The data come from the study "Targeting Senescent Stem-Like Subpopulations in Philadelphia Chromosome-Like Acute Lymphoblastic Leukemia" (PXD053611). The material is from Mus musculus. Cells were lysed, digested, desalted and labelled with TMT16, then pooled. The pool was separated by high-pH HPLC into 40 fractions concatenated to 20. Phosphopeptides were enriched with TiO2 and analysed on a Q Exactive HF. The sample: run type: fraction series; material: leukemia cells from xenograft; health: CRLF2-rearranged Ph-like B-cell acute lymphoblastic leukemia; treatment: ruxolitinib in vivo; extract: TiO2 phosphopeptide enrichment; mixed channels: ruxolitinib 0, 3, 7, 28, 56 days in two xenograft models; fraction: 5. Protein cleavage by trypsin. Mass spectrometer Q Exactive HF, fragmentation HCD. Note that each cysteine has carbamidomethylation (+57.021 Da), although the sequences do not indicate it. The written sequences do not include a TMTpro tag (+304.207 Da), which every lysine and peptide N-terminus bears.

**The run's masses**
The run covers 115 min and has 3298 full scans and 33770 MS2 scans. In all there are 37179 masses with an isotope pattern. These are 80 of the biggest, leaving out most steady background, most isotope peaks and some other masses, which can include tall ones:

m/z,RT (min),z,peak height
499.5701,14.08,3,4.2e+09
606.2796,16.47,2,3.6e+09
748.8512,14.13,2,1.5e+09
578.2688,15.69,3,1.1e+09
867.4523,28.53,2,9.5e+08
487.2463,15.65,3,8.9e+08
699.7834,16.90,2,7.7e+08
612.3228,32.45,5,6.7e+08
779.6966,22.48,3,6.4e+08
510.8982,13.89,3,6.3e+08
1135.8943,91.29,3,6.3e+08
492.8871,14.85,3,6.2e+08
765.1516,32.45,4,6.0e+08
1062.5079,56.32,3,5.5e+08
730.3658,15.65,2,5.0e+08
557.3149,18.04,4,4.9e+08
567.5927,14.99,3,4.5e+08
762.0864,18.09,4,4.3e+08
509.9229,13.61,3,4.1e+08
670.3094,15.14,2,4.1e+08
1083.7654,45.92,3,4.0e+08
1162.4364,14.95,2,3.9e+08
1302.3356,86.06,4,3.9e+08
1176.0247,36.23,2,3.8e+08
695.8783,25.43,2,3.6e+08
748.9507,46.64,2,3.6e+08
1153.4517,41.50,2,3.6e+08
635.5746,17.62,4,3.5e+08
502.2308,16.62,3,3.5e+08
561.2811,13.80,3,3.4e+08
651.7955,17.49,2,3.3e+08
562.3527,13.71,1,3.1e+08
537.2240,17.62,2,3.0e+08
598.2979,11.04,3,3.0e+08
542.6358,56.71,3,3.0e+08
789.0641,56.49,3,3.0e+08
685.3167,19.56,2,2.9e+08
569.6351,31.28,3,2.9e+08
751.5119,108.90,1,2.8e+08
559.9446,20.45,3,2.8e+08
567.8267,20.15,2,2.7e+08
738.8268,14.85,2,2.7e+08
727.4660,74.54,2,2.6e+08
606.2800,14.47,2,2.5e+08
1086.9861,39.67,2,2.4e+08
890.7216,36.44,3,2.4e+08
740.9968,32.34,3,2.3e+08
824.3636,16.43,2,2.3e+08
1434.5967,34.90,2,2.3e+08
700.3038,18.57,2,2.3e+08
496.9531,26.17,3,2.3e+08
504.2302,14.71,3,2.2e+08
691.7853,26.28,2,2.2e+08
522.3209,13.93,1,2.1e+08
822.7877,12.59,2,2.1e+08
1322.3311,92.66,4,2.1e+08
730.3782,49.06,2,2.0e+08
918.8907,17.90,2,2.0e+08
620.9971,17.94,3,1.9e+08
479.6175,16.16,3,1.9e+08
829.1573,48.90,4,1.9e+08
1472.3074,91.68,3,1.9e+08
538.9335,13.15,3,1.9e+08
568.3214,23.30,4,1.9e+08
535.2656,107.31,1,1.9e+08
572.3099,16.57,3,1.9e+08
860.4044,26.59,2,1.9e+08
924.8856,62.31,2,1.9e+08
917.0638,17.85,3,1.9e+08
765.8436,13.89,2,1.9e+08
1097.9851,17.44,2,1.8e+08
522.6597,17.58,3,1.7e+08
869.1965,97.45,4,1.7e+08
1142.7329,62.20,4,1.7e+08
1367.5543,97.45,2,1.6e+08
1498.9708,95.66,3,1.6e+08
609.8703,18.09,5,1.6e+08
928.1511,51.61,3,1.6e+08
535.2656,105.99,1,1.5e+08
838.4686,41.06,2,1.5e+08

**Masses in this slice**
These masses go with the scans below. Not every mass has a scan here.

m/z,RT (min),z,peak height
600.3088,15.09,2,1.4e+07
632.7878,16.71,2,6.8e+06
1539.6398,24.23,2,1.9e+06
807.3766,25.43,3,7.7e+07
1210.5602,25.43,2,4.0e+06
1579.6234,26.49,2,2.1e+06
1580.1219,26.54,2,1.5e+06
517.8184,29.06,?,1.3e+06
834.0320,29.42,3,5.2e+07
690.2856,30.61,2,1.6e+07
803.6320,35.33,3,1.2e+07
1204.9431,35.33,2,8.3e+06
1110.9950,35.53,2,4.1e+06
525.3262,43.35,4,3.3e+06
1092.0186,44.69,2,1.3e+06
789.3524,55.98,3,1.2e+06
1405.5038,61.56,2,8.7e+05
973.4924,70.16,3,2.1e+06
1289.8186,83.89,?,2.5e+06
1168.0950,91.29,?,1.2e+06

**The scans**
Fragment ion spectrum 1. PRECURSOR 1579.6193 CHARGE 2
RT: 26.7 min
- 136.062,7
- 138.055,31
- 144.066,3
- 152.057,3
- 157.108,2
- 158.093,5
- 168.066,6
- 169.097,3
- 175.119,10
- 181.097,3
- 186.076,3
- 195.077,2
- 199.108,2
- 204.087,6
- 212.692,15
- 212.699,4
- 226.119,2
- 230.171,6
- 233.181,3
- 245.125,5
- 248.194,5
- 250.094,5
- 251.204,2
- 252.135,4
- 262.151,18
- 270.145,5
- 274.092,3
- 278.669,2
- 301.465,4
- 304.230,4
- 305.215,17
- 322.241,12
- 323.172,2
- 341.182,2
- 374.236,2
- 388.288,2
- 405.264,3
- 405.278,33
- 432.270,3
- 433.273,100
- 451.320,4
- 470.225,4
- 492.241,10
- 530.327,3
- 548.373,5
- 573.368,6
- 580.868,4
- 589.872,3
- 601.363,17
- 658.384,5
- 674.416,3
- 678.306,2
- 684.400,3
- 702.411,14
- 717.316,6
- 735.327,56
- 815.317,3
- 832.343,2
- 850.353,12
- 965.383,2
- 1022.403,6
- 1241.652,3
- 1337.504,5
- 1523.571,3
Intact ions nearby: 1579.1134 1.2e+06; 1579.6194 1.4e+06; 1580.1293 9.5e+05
Labelled peaks: y1+ +R 175.119; y2+ +S 262.151; y4+ +TE 492.241; y6+ +GE 678.306; y7+ +G 735.327; y8+ +D 850.353; y9+ +D 965.383; y10+ +G 1022.403; y13+ +GEE 1337.504; y15+ +GE 1523.571; b1+ +Q 433.273; b2+ +P 530.327; b3+ +A 601.363; b4+ +T 702.411; y1-H2O+ 157.108; y1-NH3+ 158.093; y2-NH3+ 245.125; y7-H2O+ 717.316; y8-H2O+ 832.343; b4-H2O+ 684.400; a1+ 405.278; a3+ 573.368; a4+ 674.416; int. PA 169.097; int. TP-H2O 181.097; int. TP 199.108; int. PAT-H2O 252.135; int. PAT 270.145; cleaved tag 305.215
Sequences that fit:
#1 QPATPT[Phospho]AAES[Phospho]SEGEGEEGDDGGETESR with an M+1 precursor - very low
#2 QPATPT[Phospho]AAESS[Phospho]EGEGEEGDDGGETESR with an M+1 precursor - very low
#3 QPATPTAAES[Phospho]S[Phospho]EGEGEEGDDGGETESR with an M+1 precursor - very low

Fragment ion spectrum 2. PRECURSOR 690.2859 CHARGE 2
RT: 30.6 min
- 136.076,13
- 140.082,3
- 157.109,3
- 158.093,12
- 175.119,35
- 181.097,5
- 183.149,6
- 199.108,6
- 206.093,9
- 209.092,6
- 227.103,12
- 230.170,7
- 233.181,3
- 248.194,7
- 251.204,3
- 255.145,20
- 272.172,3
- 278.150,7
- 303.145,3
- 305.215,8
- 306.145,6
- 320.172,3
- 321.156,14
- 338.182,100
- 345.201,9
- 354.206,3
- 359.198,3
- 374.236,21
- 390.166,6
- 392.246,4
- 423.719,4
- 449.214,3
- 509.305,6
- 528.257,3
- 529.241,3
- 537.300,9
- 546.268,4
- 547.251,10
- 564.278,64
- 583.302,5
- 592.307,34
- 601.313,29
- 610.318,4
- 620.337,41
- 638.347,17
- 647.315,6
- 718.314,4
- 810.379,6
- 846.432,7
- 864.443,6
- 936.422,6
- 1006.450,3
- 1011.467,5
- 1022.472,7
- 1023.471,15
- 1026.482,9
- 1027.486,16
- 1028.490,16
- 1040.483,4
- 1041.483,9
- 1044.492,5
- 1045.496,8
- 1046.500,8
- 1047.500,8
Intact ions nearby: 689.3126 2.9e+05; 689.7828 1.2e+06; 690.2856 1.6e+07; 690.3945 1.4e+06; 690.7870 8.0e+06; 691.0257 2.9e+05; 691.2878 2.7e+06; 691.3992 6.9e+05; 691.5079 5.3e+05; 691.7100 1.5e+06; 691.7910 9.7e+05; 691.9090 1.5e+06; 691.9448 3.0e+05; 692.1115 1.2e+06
Labelled peaks: y1+ +R 175.119; y2+ +Y 338.182; y4+ +PE 564.278; y1-H2O+ 157.109; y1-NH3+ 158.093; y2-H2O+ 320.172; y2-NH3+ 321.156; y3-H2O+ 449.214; y4-H2O+ 546.268; y4-NH3+ 547.251; y5-H3PO4+ 647.315; y6-H3PO4+ 810.379; b2-H3PO4+ 537.300; b3-H3PO4+ 718.314; int. PEY 390.166; Imm-Y 136.076; cleaved tag 305.215
Sequences that fit:
#1 S[Phospho]YT[Phospho]PEYR - fairly high

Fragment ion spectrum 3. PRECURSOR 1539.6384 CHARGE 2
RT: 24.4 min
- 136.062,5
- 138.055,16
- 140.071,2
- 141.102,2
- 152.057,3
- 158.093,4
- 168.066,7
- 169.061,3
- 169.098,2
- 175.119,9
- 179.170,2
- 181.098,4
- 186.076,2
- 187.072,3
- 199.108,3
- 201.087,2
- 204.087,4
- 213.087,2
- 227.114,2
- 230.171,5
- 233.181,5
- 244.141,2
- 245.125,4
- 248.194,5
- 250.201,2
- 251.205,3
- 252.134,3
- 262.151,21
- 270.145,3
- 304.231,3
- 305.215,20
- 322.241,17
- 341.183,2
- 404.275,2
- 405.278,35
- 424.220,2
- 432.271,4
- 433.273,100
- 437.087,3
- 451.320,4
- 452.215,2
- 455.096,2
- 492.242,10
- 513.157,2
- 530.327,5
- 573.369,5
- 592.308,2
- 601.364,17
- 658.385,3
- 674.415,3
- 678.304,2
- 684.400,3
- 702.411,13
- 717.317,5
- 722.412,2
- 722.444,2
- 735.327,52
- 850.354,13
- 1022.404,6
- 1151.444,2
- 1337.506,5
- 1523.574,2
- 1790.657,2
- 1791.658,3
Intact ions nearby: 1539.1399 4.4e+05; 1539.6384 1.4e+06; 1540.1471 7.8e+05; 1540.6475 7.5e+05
Labelled peaks: y1+ +R 175.119; y2+ +S 262.151; y4+ +TE 492.242; y6+ +GE 678.304; y7+ +G 735.327; y8+ +D 850.354; y10+ +GD 1022.404; y11+ +E 1151.444; y13+ +GE 1337.506; y15+ +GE 1523.574; b1+ +Q 433.273; b2+ +P 530.327; b3+ +A 601.364; b4+ +T 702.411; y1-NH3+ 158.093; y2-H2O+ 244.141; y2-NH3+ 245.125; y7-H2O+ 717.317; b4-H2O+ 684.400; a1+ 405.278; a3+ 573.369; a4+ 674.415; int. PA-CO 141.102; int. EG-H2O 169.061; int. PA 169.098; int. TP-H2O 181.098; int. EG 187.072; int. TP 199.108; int. AE 201.087; int. PAT-H2O 252.134; int. PAT 270.145; int. PTAA 341.183; cleaved tag 305.215
Sequences that fit:
#1 QPATPTAAES[Phospho]SEGEGEEGDDGGETESR with an M+1 precursor - very low
#2 QPATPT[Phospho]AAESSEGEGEEGDDGGETESR with an M+1 precursor - very low
#3 QPATPTAAESS[Phospho]EGEGEEGDDGGETESR with an M+1 precursor - very low

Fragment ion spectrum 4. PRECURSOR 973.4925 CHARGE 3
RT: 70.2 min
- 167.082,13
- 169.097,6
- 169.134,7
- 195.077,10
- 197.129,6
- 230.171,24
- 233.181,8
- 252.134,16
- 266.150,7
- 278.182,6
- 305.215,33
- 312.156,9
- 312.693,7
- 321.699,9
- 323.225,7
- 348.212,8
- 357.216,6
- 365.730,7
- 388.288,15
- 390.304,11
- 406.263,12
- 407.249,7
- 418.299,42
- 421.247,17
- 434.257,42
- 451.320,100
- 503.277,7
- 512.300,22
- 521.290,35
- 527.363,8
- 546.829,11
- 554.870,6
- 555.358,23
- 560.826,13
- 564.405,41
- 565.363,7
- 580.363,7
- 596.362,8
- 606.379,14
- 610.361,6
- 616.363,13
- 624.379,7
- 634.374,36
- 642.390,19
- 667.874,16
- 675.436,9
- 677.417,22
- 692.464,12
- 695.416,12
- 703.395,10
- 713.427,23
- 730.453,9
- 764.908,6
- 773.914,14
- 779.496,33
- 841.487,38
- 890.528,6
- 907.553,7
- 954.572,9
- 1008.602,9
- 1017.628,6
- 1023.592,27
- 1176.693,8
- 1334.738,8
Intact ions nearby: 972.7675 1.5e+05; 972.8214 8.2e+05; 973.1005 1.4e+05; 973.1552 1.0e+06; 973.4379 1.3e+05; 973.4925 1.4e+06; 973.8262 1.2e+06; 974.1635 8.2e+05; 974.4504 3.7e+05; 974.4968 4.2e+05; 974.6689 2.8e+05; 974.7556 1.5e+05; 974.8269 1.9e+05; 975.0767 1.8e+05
Labelled peaks: y1+ +K 451.320; y2+ +L 564.405; y3+ +Q 692.464; y4+ +S 779.496; y5+ +Q 907.553; y6+ +T 1008.602; y8+ +PA 1176.693; b1+ +L 418.299; b2+ +H 555.358; b2++ 278.182; b3+ +S 642.390; b3++ 321.699; b4+ +A 713.427; b4++ 357.216; b5+ +Q 841.487; b5++ 421.247; b6+ +L 954.572; y3-NH3+ 675.436; y5-NH3+ 890.528; b3-H2O+ 624.379; b3-H2O++ 312.693; b4-H2O+ 695.416; b4-H2O++ 348.212; b7-H3PO4+ 1023.592; b7-H3PO4++ 512.300; b8-H3PO4++ 560.826; b9-H3PO4++ 610.361; b10-H3PO4+ 1334.738; b10-H3PO4++ 667.874; a1+ 390.304; a2+ 527.363; int. PA 169.097; int. PV-CO 169.134; int. PV 197.129; int. PVD 312.156; cleaved tag 305.215
Sequences that fit:
#1 LHSAQLS[Phospho]PVDET[Phospho]PATQSQLK - high

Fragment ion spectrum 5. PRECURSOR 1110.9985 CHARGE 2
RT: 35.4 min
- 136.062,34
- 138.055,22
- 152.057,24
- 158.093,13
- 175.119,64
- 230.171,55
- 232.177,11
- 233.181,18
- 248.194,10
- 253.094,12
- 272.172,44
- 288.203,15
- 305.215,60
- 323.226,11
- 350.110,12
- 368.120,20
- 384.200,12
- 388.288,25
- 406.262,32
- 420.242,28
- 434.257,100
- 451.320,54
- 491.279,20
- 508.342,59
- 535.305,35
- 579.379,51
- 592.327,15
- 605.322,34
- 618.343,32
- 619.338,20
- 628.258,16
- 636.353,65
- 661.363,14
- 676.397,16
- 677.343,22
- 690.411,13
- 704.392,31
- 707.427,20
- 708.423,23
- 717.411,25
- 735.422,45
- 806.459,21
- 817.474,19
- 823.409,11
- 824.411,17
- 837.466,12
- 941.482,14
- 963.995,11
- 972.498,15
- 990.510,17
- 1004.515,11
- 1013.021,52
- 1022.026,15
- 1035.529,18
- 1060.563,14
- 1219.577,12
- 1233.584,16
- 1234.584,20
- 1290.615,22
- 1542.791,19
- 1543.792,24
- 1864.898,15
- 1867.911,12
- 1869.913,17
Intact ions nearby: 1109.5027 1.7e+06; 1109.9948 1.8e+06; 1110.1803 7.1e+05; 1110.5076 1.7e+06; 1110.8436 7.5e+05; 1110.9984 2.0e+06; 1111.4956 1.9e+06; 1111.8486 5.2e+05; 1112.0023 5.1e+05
Labelled peaks: y1+ +K 451.320; y2+ +G 508.342; y3+ +A 579.379; y4+ +E 708.423; y5+ +E 837.466; b1+ +E 434.257; b2+ +T 535.305; b3+ +T 636.353; b4+ +V 735.422; b5+ +A 806.459; y4-H2O+ 690.411; y7-H3PO4+ 1035.529; b3-H2O+ 618.343; b4-H2O+ 717.411; b7-H3PO4+ 990.510; a1+ 406.262; a4+ 707.427; cleaved tag 305.215
Sequences that fit:
#1 ETTVAS[Phospho]DS[Phospho]EEEAGK - high

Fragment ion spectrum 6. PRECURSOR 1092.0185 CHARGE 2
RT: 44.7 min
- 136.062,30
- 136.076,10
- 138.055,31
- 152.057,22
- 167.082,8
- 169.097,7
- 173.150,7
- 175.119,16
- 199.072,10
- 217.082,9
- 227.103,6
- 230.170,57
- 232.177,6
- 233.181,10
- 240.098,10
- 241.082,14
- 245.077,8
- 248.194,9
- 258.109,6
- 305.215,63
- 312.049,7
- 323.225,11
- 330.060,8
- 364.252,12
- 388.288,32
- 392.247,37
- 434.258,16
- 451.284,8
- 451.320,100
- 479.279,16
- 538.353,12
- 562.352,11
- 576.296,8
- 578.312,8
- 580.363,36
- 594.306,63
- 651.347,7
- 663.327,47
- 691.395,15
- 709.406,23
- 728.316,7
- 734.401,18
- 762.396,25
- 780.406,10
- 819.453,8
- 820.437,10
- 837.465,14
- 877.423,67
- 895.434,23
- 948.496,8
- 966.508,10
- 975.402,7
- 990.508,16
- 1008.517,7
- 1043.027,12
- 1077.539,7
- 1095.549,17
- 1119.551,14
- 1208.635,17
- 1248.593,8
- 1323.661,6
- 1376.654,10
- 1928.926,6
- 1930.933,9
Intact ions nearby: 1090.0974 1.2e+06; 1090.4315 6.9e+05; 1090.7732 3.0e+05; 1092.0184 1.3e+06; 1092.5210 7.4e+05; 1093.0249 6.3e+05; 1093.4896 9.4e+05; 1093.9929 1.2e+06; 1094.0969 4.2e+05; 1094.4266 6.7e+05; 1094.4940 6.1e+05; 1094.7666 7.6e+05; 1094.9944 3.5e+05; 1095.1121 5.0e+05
Labelled peaks: y1+ +K 451.320; y2+ +E 580.363; y3+ +E 709.406; y4+ +Q 837.465; y5+ +E 966.508; y6+ +E 1095.549; y7+ +I 1208.635; y8+ +D 1323.661; b1+ +S 392.247; b2+ +S 479.279; b3+ +D 594.306; b6+ +S[Phospho]VD 975.402; y2-H2O+ 562.352; y3-H2O+ 691.395; y4-H2O+ 819.453; y4-NH3+ 820.437; y5-H2O+ 948.496; y6-H2O+ 1077.539; b3-H2O+ 576.296; b4-H3PO4+ 663.327; b5-H3PO4+ 762.396; b6-H3PO4+ 877.423; b7-H3PO4+ 990.508; b8-H3PO4+ 1119.551; b9-H3PO4+ 1248.593; b10-H3PO4+ 1376.654; a1+ 364.252; a2+ 451.284; precursor-H3PO4++ 1043.027; int. EQ-H2O 240.098; int. EQ 258.109; cleaved tag 305.215
Sequences that fit:
#1 SSDS[Phospho]VDIEEQEEK - high

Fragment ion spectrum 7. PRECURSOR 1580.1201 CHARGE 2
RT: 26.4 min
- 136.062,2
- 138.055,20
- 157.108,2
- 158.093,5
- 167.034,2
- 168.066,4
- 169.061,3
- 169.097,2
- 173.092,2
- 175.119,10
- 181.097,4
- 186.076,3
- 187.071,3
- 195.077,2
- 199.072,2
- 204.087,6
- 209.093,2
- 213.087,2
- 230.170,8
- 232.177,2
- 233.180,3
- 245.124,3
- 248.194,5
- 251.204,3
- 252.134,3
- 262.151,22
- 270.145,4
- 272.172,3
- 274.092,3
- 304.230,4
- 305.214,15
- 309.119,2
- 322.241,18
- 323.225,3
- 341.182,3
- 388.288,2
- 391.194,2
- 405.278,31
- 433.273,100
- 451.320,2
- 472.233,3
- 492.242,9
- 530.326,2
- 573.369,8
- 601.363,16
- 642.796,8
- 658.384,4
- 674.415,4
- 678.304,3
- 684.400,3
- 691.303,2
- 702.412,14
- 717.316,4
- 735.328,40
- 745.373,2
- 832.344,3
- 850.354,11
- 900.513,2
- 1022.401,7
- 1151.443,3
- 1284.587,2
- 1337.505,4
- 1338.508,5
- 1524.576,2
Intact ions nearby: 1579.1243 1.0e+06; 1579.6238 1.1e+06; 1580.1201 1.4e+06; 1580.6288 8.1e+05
Labelled peaks: y1+ +R 175.119; y2+ +S 262.151; y3+ +E 391.194; y4+ +T 492.242; y6+ +GE 678.304; y7+ +G 735.328; y8+ +D 850.354; y10+ +GD 1022.401; y11+ +E 1151.443; y13+ +GE 1337.505; b1+ +Q 433.273; b2+ +P 530.326; b3+ +A 601.363; b4+ +T 702.412; b6+ +PT 900.513; y1-H2O+ 157.108; y1-NH3+ 158.093; y2-NH3+ 245.124; y7-H2O+ 717.316; y8-H2O+ 832.344; b4-H2O+ 684.400; a1+ 405.278; a3+ 573.369; a4+ 674.415; int. EG-H2O 169.061; int. PA 169.097; int. AT 173.092; int. EG 187.071; int. PAT-H2O 252.134; int. PAT 270.145; int. PTAA 341.182; cleaved tag 305.214; y13+ iso1 1338.508
Sequences that fit:
#1 QPATPTAAES[Phospho]S[Phospho]EGEGEEGDDGGETESR with an M+2 precursor - medium
#2 QPATPT[Phospho]AAESS[Phospho]EGEGEEGDDGGETESR with an M+2 precursor - very low
#3 QPATPT[Phospho]AAES[Phospho]SEGEGEEGDDGGETESR with an M+2 precursor - very low

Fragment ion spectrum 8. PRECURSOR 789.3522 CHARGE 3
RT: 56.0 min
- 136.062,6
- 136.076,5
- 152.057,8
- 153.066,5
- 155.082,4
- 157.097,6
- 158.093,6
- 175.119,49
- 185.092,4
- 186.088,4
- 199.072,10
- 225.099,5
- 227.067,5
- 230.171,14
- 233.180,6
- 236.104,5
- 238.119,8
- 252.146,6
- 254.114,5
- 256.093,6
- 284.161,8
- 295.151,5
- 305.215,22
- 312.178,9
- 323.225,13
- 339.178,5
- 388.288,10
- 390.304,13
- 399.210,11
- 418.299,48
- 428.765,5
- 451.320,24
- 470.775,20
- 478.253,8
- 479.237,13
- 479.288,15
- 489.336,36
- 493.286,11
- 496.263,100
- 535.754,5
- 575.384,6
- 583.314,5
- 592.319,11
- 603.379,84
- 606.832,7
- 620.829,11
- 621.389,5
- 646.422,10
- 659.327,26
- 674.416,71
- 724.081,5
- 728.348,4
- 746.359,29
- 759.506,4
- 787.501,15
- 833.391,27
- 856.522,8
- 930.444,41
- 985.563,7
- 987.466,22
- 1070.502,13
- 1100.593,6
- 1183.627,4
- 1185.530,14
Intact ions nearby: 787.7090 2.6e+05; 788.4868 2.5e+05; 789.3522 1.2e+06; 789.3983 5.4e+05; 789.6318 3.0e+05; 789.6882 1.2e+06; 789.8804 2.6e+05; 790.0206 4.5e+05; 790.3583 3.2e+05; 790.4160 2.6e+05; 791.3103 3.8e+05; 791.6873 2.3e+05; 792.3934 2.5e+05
Labelled peaks: y1+ +R 175.119; y2+ +H 312.178; y3+ +S 399.210; y4+ +P 496.263; y5+ +Y 659.327; y6+ +S 746.359; y7+ +S 833.391; y8+ +P 930.444; y9+ +G 987.466; b1+ +L 418.299; b2+ +A 489.336; b3+ +N 603.379; b4+ +A 674.416; b5+ +L 787.501; y1-NH3+ 158.093; y2-NH3+ 295.151; y4-H2O+ 478.253; y4-NH3+ 479.237; y6-H2O+ 728.348; y10-H3PO4+ 1070.502; y10-H3PO4++ 535.754; y11-H3PO4+ 1185.530; b6-H3PO4+ 856.522; b7-H3PO4+ 985.563; b8-H3PO4+ 1100.593; a1+ 390.304; a3+ 575.384; a4+ 646.422; a5+ 759.506; int. GP 155.082; int. PS-CO 157.097; int. PS 185.092; int. AN 186.088; int. SH 225.099; Imm-Y 136.076; cleaved tag 305.215
Sequences that fit:
#1 LANALS[Phospho]EDT[Phospho]GPSSYPSHR - high

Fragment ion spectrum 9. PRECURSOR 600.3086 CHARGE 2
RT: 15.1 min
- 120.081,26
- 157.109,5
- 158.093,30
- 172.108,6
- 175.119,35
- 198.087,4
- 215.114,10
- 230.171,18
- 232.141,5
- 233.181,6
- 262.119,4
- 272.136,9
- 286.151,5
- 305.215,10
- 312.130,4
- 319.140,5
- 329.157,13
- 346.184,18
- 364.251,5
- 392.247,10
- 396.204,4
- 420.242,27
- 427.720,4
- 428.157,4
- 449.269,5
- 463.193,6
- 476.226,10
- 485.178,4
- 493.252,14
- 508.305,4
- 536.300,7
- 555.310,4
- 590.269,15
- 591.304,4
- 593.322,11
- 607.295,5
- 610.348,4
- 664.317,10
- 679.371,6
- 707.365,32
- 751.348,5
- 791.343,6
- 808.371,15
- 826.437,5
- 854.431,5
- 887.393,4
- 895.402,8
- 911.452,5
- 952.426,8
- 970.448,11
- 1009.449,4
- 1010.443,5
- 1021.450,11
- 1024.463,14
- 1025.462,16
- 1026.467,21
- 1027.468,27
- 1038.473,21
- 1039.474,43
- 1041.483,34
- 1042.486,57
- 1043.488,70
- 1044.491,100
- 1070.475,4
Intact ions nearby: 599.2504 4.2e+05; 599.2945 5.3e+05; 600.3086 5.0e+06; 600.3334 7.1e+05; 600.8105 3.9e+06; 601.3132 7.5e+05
Labelled peaks: y1+ +R 175.119; y2+ +G 232.141; y4+ +GG 346.184; y5+ +F 493.252; y6+ +N 607.295; y7+ +G 664.317; y8+ +S 751.348; y9+ +G 808.371; b1+ +S 392.247; b2+ +G 449.269; b3+ +S 536.300; b4+ +G 593.322; b5+ +N 707.365; b6+ +F 854.431; b7+ +G 911.452; y1-H2O+ 157.109; y1-NH3+ 158.093; y2-NH3+ 215.114; y3-NH3+ 272.136; y4-NH3+ 329.157; y5-NH3+ 476.226; y6-NH3+ 590.269; y9-NH3+ 791.343; a1+ 364.251; a3+ 508.305; a5+ 679.371; a6+ 826.437; precursor-H2O++ 591.304; int. FGG 262.119; int. GNF 319.140; Imm-F 120.081; cleaved tag 305.215
Sequences that fit:
#1 SGSGNFGGGR - high

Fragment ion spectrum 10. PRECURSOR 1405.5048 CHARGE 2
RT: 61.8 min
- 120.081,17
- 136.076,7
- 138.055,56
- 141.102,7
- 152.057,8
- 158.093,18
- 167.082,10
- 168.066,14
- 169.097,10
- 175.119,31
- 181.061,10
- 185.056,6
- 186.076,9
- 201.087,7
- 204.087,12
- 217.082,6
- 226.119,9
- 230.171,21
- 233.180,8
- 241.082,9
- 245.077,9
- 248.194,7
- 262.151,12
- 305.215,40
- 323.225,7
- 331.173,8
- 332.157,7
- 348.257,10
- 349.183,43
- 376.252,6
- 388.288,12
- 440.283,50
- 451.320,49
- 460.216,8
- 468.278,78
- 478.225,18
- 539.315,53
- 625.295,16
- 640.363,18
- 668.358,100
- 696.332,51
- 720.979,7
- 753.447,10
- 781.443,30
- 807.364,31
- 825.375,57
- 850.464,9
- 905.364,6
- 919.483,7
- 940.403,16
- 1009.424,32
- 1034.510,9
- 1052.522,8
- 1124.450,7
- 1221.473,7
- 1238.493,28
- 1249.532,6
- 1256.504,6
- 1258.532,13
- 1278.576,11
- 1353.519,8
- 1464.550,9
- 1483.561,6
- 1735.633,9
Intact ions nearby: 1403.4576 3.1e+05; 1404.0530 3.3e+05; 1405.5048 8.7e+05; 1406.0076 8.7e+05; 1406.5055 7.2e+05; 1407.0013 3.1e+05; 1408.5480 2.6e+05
Labelled peaks: y1+ +R 175.119; y2+ +S 262.151; y3+ +S 349.183; y4+ +E 478.225; y5+ +F 625.295; y6+ +A 696.332; y7+ +E 825.375; y8+ +D 940.403; b1+ +Y 468.278; b2+ +A 539.315; b3+ +E 668.358; b4+ +I 781.443; y1-NH3+ 158.093; y3-H2O+ 331.173; y3-NH3+ 332.157; y4-H2O+ 460.216; y7-H2O+ 807.364; y9-H3PO4+ 1009.424; y10-H3PO4+ 1124.450; y11-H3PO4+ 1238.493; y12-H3PO4+ 1353.519; b5-H3PO4+ 850.464; a1+ 440.283; a3+ 640.363; a4+ 753.447; int. AE 201.087; int. ES 217.082; int. DE 245.077; Imm-F 120.081; Imm-Y 136.076; cleaved tag 305.215
Sequences that fit:
#1 YAEIS[Phospho]S[Phospho]DEDNDS[Phospho]DEAFESSR - medium

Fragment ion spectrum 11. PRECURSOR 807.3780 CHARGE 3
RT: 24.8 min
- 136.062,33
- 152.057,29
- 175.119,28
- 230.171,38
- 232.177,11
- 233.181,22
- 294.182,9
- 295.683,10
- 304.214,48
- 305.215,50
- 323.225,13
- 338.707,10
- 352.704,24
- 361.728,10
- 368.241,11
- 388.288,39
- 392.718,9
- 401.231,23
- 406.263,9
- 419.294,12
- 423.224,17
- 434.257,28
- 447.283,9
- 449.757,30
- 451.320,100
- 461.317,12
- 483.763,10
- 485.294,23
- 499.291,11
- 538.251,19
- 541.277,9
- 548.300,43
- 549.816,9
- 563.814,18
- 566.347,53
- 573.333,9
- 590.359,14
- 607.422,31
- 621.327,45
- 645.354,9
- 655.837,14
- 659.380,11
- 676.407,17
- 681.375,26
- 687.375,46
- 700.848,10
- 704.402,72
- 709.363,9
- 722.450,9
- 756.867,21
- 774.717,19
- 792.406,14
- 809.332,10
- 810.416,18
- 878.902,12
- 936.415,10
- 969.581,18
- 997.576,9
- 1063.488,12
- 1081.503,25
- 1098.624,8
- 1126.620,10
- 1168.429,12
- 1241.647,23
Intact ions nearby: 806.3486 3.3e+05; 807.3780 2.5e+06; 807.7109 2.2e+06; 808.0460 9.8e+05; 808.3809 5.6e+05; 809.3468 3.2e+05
Labelled peaks: y1+ +K 451.320; y2+ +D 566.347; y3+ +D 681.375; y4+ +E 810.416; b1+ +R 461.317; b2+ +E 590.359; b2++ 295.683; b3+ +N 704.402; b3++ 352.704; b4++ +P 401.231; b5++ +P 449.757; b6+ +V 997.576; b6++ 499.291; b7+ +E 1126.620; b7++ 563.814; b8+ +D 1241.647; b8++ 621.327; y4-H2O+ 792.406; y7-H3PO4+ 1081.503; b2-NH3+ 573.333; b3-NH3+ 687.375; b4-NH3++ 392.718; b9-H3PO4++ 655.837; b11-H3PO4++ 756.867; b13-H3PO4++ 878.902; b14-H3PO4++ 936.415; a3+ 676.407; a6+ 969.581; a7+ 1098.624; precursor-H3PO4+++ 774.717; int. PPV 294.182; int. PPVE 423.224; int. PPVED 538.251; cleaved tag 305.215
Sequences that fit:
#1 RENPPVEDS[Phospho]SDEDDK - fairly high
#2 RENPPVEDSS[Phospho]DEDDK - very low

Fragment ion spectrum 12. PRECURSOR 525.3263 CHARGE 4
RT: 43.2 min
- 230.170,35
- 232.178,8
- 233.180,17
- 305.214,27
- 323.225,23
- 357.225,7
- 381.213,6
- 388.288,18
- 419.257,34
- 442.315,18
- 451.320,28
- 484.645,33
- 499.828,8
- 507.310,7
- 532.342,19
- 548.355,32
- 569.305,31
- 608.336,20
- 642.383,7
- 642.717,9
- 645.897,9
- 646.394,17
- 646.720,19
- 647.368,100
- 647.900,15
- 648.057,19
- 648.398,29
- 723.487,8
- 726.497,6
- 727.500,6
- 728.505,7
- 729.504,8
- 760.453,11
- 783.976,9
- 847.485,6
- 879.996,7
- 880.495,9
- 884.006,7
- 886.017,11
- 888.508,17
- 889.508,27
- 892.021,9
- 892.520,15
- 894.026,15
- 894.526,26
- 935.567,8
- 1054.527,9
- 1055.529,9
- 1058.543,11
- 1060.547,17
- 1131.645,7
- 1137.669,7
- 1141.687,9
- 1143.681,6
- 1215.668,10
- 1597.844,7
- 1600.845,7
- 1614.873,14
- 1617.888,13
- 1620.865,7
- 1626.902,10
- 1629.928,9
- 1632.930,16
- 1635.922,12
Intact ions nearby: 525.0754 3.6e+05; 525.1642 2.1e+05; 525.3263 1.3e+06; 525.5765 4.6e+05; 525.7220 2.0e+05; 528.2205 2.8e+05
Labelled peaks: y1+ +K 451.320; y2++ +K 442.315; y3++ +D 499.828; y4++ +P 548.355; y7+++ +ISR 484.645; y8++ +D 783.976; b1+ +N 419.257; b2+ +L 532.342; b3+ +D 647.368; b4+ +I 760.453; b5+ +S 847.485; b8+ +RPD 1215.668; b8++ 608.336; int. ISR 357.225; cleaved tag 305.214
Sequences that fit:
#1 NLDISRPDKK - high

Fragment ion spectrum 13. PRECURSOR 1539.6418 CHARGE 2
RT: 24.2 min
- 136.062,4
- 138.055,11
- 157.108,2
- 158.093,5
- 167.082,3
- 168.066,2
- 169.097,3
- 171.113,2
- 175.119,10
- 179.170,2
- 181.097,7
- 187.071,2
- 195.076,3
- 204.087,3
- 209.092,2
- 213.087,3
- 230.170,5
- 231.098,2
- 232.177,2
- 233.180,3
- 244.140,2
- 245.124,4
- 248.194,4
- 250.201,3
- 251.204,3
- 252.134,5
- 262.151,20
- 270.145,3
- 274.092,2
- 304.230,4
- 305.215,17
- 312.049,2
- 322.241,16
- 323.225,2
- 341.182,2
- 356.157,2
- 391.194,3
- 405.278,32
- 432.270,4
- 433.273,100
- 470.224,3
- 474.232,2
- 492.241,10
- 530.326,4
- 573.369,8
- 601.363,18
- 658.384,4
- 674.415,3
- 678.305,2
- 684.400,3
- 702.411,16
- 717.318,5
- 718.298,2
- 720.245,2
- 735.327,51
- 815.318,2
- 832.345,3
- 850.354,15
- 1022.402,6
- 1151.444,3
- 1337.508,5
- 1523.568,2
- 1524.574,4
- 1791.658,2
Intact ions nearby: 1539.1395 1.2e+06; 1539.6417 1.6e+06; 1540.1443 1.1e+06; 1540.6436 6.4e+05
Labelled peaks: y1+ +R 175.119; y2+ +S 262.151; y3+ +E 391.194; y4+ +T 492.241; y6+ +GE 678.305; y7+ +G 735.327; y8+ +D 850.354; y10+ +GD 1022.402; y11+ +E 1151.444; y13+ +GE 1337.508; y15+ +GE 1523.568; b1+ +Q 433.273; b2+ +P 530.326; b3+ +A 601.363; b4+ +T 702.411; y1-H2O+ 157.108; y1-NH3+ 158.093; y2-H2O+ 244.140; y2-NH3+ 245.124; y4-H2O+ 474.232; y7-H2O+ 717.318; y7-NH3+ 718.298; y8-H2O+ 832.345; b4-H2O+ 684.400; a1+ 405.278; a3+ 573.369; a4+ 674.415; int. PA 169.097; int. EG 187.071; int. ET-H2O 213.087; int. ET 231.098; int. PAT-H2O 252.134; int. PAT 270.145; int. PTAA 341.182; int. PTAAE 470.224; cleaved tag 305.215; y15+ iso1 1524.574
Sequences that fit:
#1 QPATPTAAES[Phospho]SEGEGEEGDDGGETESR with an M+1 precursor - very low
#2 QPATPTAAESS[Phospho]EGEGEEGDDGGETESR with an M+1 precursor - very low
#3 QPATPT[Phospho]AAESSEGEGEEGDDGGETESR with an M+1 precursor - very low

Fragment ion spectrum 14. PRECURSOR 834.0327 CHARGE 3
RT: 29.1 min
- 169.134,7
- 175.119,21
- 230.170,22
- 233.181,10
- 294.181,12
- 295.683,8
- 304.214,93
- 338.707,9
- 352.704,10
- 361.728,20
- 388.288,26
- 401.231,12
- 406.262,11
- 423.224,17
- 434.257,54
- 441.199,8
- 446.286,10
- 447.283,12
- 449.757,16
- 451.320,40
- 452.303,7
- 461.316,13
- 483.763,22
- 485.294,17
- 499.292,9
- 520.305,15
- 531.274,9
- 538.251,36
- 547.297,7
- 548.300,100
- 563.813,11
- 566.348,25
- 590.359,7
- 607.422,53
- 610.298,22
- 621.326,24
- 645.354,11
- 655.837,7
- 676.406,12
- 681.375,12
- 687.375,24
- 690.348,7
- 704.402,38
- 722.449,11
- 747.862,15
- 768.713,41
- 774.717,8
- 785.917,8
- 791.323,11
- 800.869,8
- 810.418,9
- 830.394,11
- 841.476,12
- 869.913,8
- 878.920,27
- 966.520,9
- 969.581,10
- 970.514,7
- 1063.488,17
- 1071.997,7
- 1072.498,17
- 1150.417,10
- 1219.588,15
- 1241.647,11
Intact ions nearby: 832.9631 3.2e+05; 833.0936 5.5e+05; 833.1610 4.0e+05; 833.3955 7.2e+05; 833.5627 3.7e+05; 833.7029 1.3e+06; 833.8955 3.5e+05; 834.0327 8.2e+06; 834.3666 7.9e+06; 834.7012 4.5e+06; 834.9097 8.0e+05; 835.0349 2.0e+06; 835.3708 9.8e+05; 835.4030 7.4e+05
Compared with scan 11, this peptide measures about 79.96 Da heavier. The peaks in common include scan 11's b6++, b7++, b8+, b8++, y1+, y2+, y3+ and y4+.
Labelled peaks: y1+ +K 451.320; y2+ +D 566.348; y3+ +D 681.375; y4+ +E 810.418; b1+ +R 461.316; b2+ +E 590.359; b2++ 295.683; b3+ +N 704.402; b3++ 352.704; b4++ +P 401.231; b5++ +P 449.757; b6++ +V 499.292; b7++ +E 563.813; b8+ +D 1241.647; b8++ 621.326; b3-NH3+ 687.375; b9-H3PO4++ 655.837; a3+ 676.406; int. PPV 294.181; int. PPVE 423.224; int. PVED 441.199; int. PPVED 538.251
Sequences that fit:
#1 RENPPVEDS[Phospho]S[Phospho]DEDDK - high

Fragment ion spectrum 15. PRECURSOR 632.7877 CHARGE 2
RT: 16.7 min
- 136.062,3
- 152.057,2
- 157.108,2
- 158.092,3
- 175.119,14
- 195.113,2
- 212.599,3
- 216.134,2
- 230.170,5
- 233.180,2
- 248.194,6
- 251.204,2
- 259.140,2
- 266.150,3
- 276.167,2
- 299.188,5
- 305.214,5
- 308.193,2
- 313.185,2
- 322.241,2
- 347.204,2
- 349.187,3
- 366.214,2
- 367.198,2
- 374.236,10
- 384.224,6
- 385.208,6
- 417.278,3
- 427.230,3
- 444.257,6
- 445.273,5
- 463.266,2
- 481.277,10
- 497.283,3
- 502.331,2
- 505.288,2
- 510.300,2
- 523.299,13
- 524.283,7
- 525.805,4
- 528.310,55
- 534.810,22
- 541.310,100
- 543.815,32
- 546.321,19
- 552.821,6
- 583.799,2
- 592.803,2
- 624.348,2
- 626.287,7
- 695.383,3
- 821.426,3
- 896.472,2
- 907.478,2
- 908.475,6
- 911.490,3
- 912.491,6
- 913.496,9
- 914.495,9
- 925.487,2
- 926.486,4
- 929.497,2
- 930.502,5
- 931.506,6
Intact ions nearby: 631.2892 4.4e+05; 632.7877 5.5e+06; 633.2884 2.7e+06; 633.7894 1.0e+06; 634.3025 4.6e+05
Labelled peaks: y1+ +R 175.119; y2+ +T 276.167; y3+ +A 347.204; y4+ +P 444.257; y5+ +P 541.310; y1-H2O+ 157.108; y1-NH3+ 158.092; y2-NH3+ 259.140; y4-NH3+ 427.230; y5-H2O+ 523.299; y5-NH3+ 524.283; y6-H3PO4+ 624.348; y7-H3PO4+ 695.383; b2-H3PO4+ 445.273; b3-H3PO4+ 626.287; precursor-H3PO4++ 583.799; int. PPA 266.150; int. PPAT 367.198; cleaved tag 305.214
Sequences that fit:
#1 S[Phospho]AT[Phospho]PPATR - high

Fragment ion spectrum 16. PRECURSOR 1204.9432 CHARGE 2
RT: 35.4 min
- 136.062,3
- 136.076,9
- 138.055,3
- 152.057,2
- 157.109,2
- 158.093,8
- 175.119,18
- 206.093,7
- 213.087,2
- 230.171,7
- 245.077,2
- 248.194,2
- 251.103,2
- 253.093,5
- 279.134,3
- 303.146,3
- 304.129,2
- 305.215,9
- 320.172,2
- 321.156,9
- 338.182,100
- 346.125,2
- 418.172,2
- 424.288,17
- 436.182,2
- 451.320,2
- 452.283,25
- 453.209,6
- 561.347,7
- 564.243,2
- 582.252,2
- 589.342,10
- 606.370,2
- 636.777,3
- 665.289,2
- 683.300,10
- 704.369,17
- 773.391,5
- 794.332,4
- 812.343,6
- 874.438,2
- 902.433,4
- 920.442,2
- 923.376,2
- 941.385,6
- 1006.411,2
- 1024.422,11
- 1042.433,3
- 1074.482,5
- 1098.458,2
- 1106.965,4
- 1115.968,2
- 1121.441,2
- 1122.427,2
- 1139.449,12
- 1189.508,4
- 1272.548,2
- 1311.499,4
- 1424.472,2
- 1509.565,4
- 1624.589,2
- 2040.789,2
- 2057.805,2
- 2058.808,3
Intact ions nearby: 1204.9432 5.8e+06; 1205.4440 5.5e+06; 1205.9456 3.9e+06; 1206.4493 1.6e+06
Labelled peaks: y1+ +R 175.119; y2+ +Y 338.182; y3+ +D 453.209; y4+ +E 582.252; y5+ +T 683.300; y6+ +E 812.343; y7+ +E 941.385; b1+ +F 452.283; b2+ +H 589.342; b3+ +D 704.369; y1-H2O+ 157.109; y1-NH3+ 158.093; y2-H2O+ 320.172; y2-NH3+ 321.156; y3-NH3+ 436.182; y4-H2O+ 564.243; y5-H2O+ 665.289; y6-H2O+ 794.332; y7-H2O+ 923.376; y8-H3PO4+ 1024.422; y9-H3PO4+ 1139.449; y11-H3PO4+ 1311.499; b4-H3PO4+ 773.391; b5-H3PO4+ 902.433; b7-H3PO4+ 1074.482; b8-H3PO4+ 1189.508; a1+ 424.288; a2+ 561.347; int. ED 245.077; int. HD 253.093; int. TED 346.125; Imm-Y 136.076; cleaved tag 305.215
Sequences that fit:
#1 FHDS[Phospho]EGDDT[Phospho]EETEDYR - high

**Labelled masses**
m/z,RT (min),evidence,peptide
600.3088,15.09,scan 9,SGSGNFGGGR
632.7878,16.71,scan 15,S[Phospho]AT[Phospho]PPATR
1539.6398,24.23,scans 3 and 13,QPATPTAAES[Phospho]SEGEGEEGDDGGETESR with an M+1 precursor (site uncertain)
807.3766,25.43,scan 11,RENPPVEDS[Phospho]SDEDDK (site uncertain)
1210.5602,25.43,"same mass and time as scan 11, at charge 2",RENPPVEDS[Phospho]SDEDDK (site uncertain)
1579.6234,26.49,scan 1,QPATPT[Phospho]AAES[Phospho]SEGEGEEGDDGGETESR with an M+1 precursor (site uncertain)
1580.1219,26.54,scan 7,QPATPTAAES[Phospho]S[Phospho]EGEGEEGDDGGETESR with an M+2 precursor (site uncertain)
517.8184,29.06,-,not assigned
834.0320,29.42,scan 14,RENPPVEDS[Phospho]S[Phospho]DEDDK
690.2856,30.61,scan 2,S[Phospho]YT[Phospho]PEYR
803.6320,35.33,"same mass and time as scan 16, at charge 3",FHDS[Phospho]EGDDT[Phospho]EETEDYR
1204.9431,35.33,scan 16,FHDS[Phospho]EGDDT[Phospho]EETEDYR
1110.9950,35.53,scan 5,ETTVAS[Phospho]DS[Phospho]EEEAGK
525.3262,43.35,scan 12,NLDISRPDKK
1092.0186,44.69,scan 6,SSDS[Phospho]VDIEEQEEK
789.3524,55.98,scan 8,LANALS[Phospho]EDT[Phospho]GPSSYPSHR
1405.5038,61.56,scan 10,YAEIS[Phospho]S[Phospho]DEDNDS[Phospho]DEAFESSR (uncertain)
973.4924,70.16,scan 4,LHSAQLS[Phospho]PVDET[Phospho]PATQSQLK
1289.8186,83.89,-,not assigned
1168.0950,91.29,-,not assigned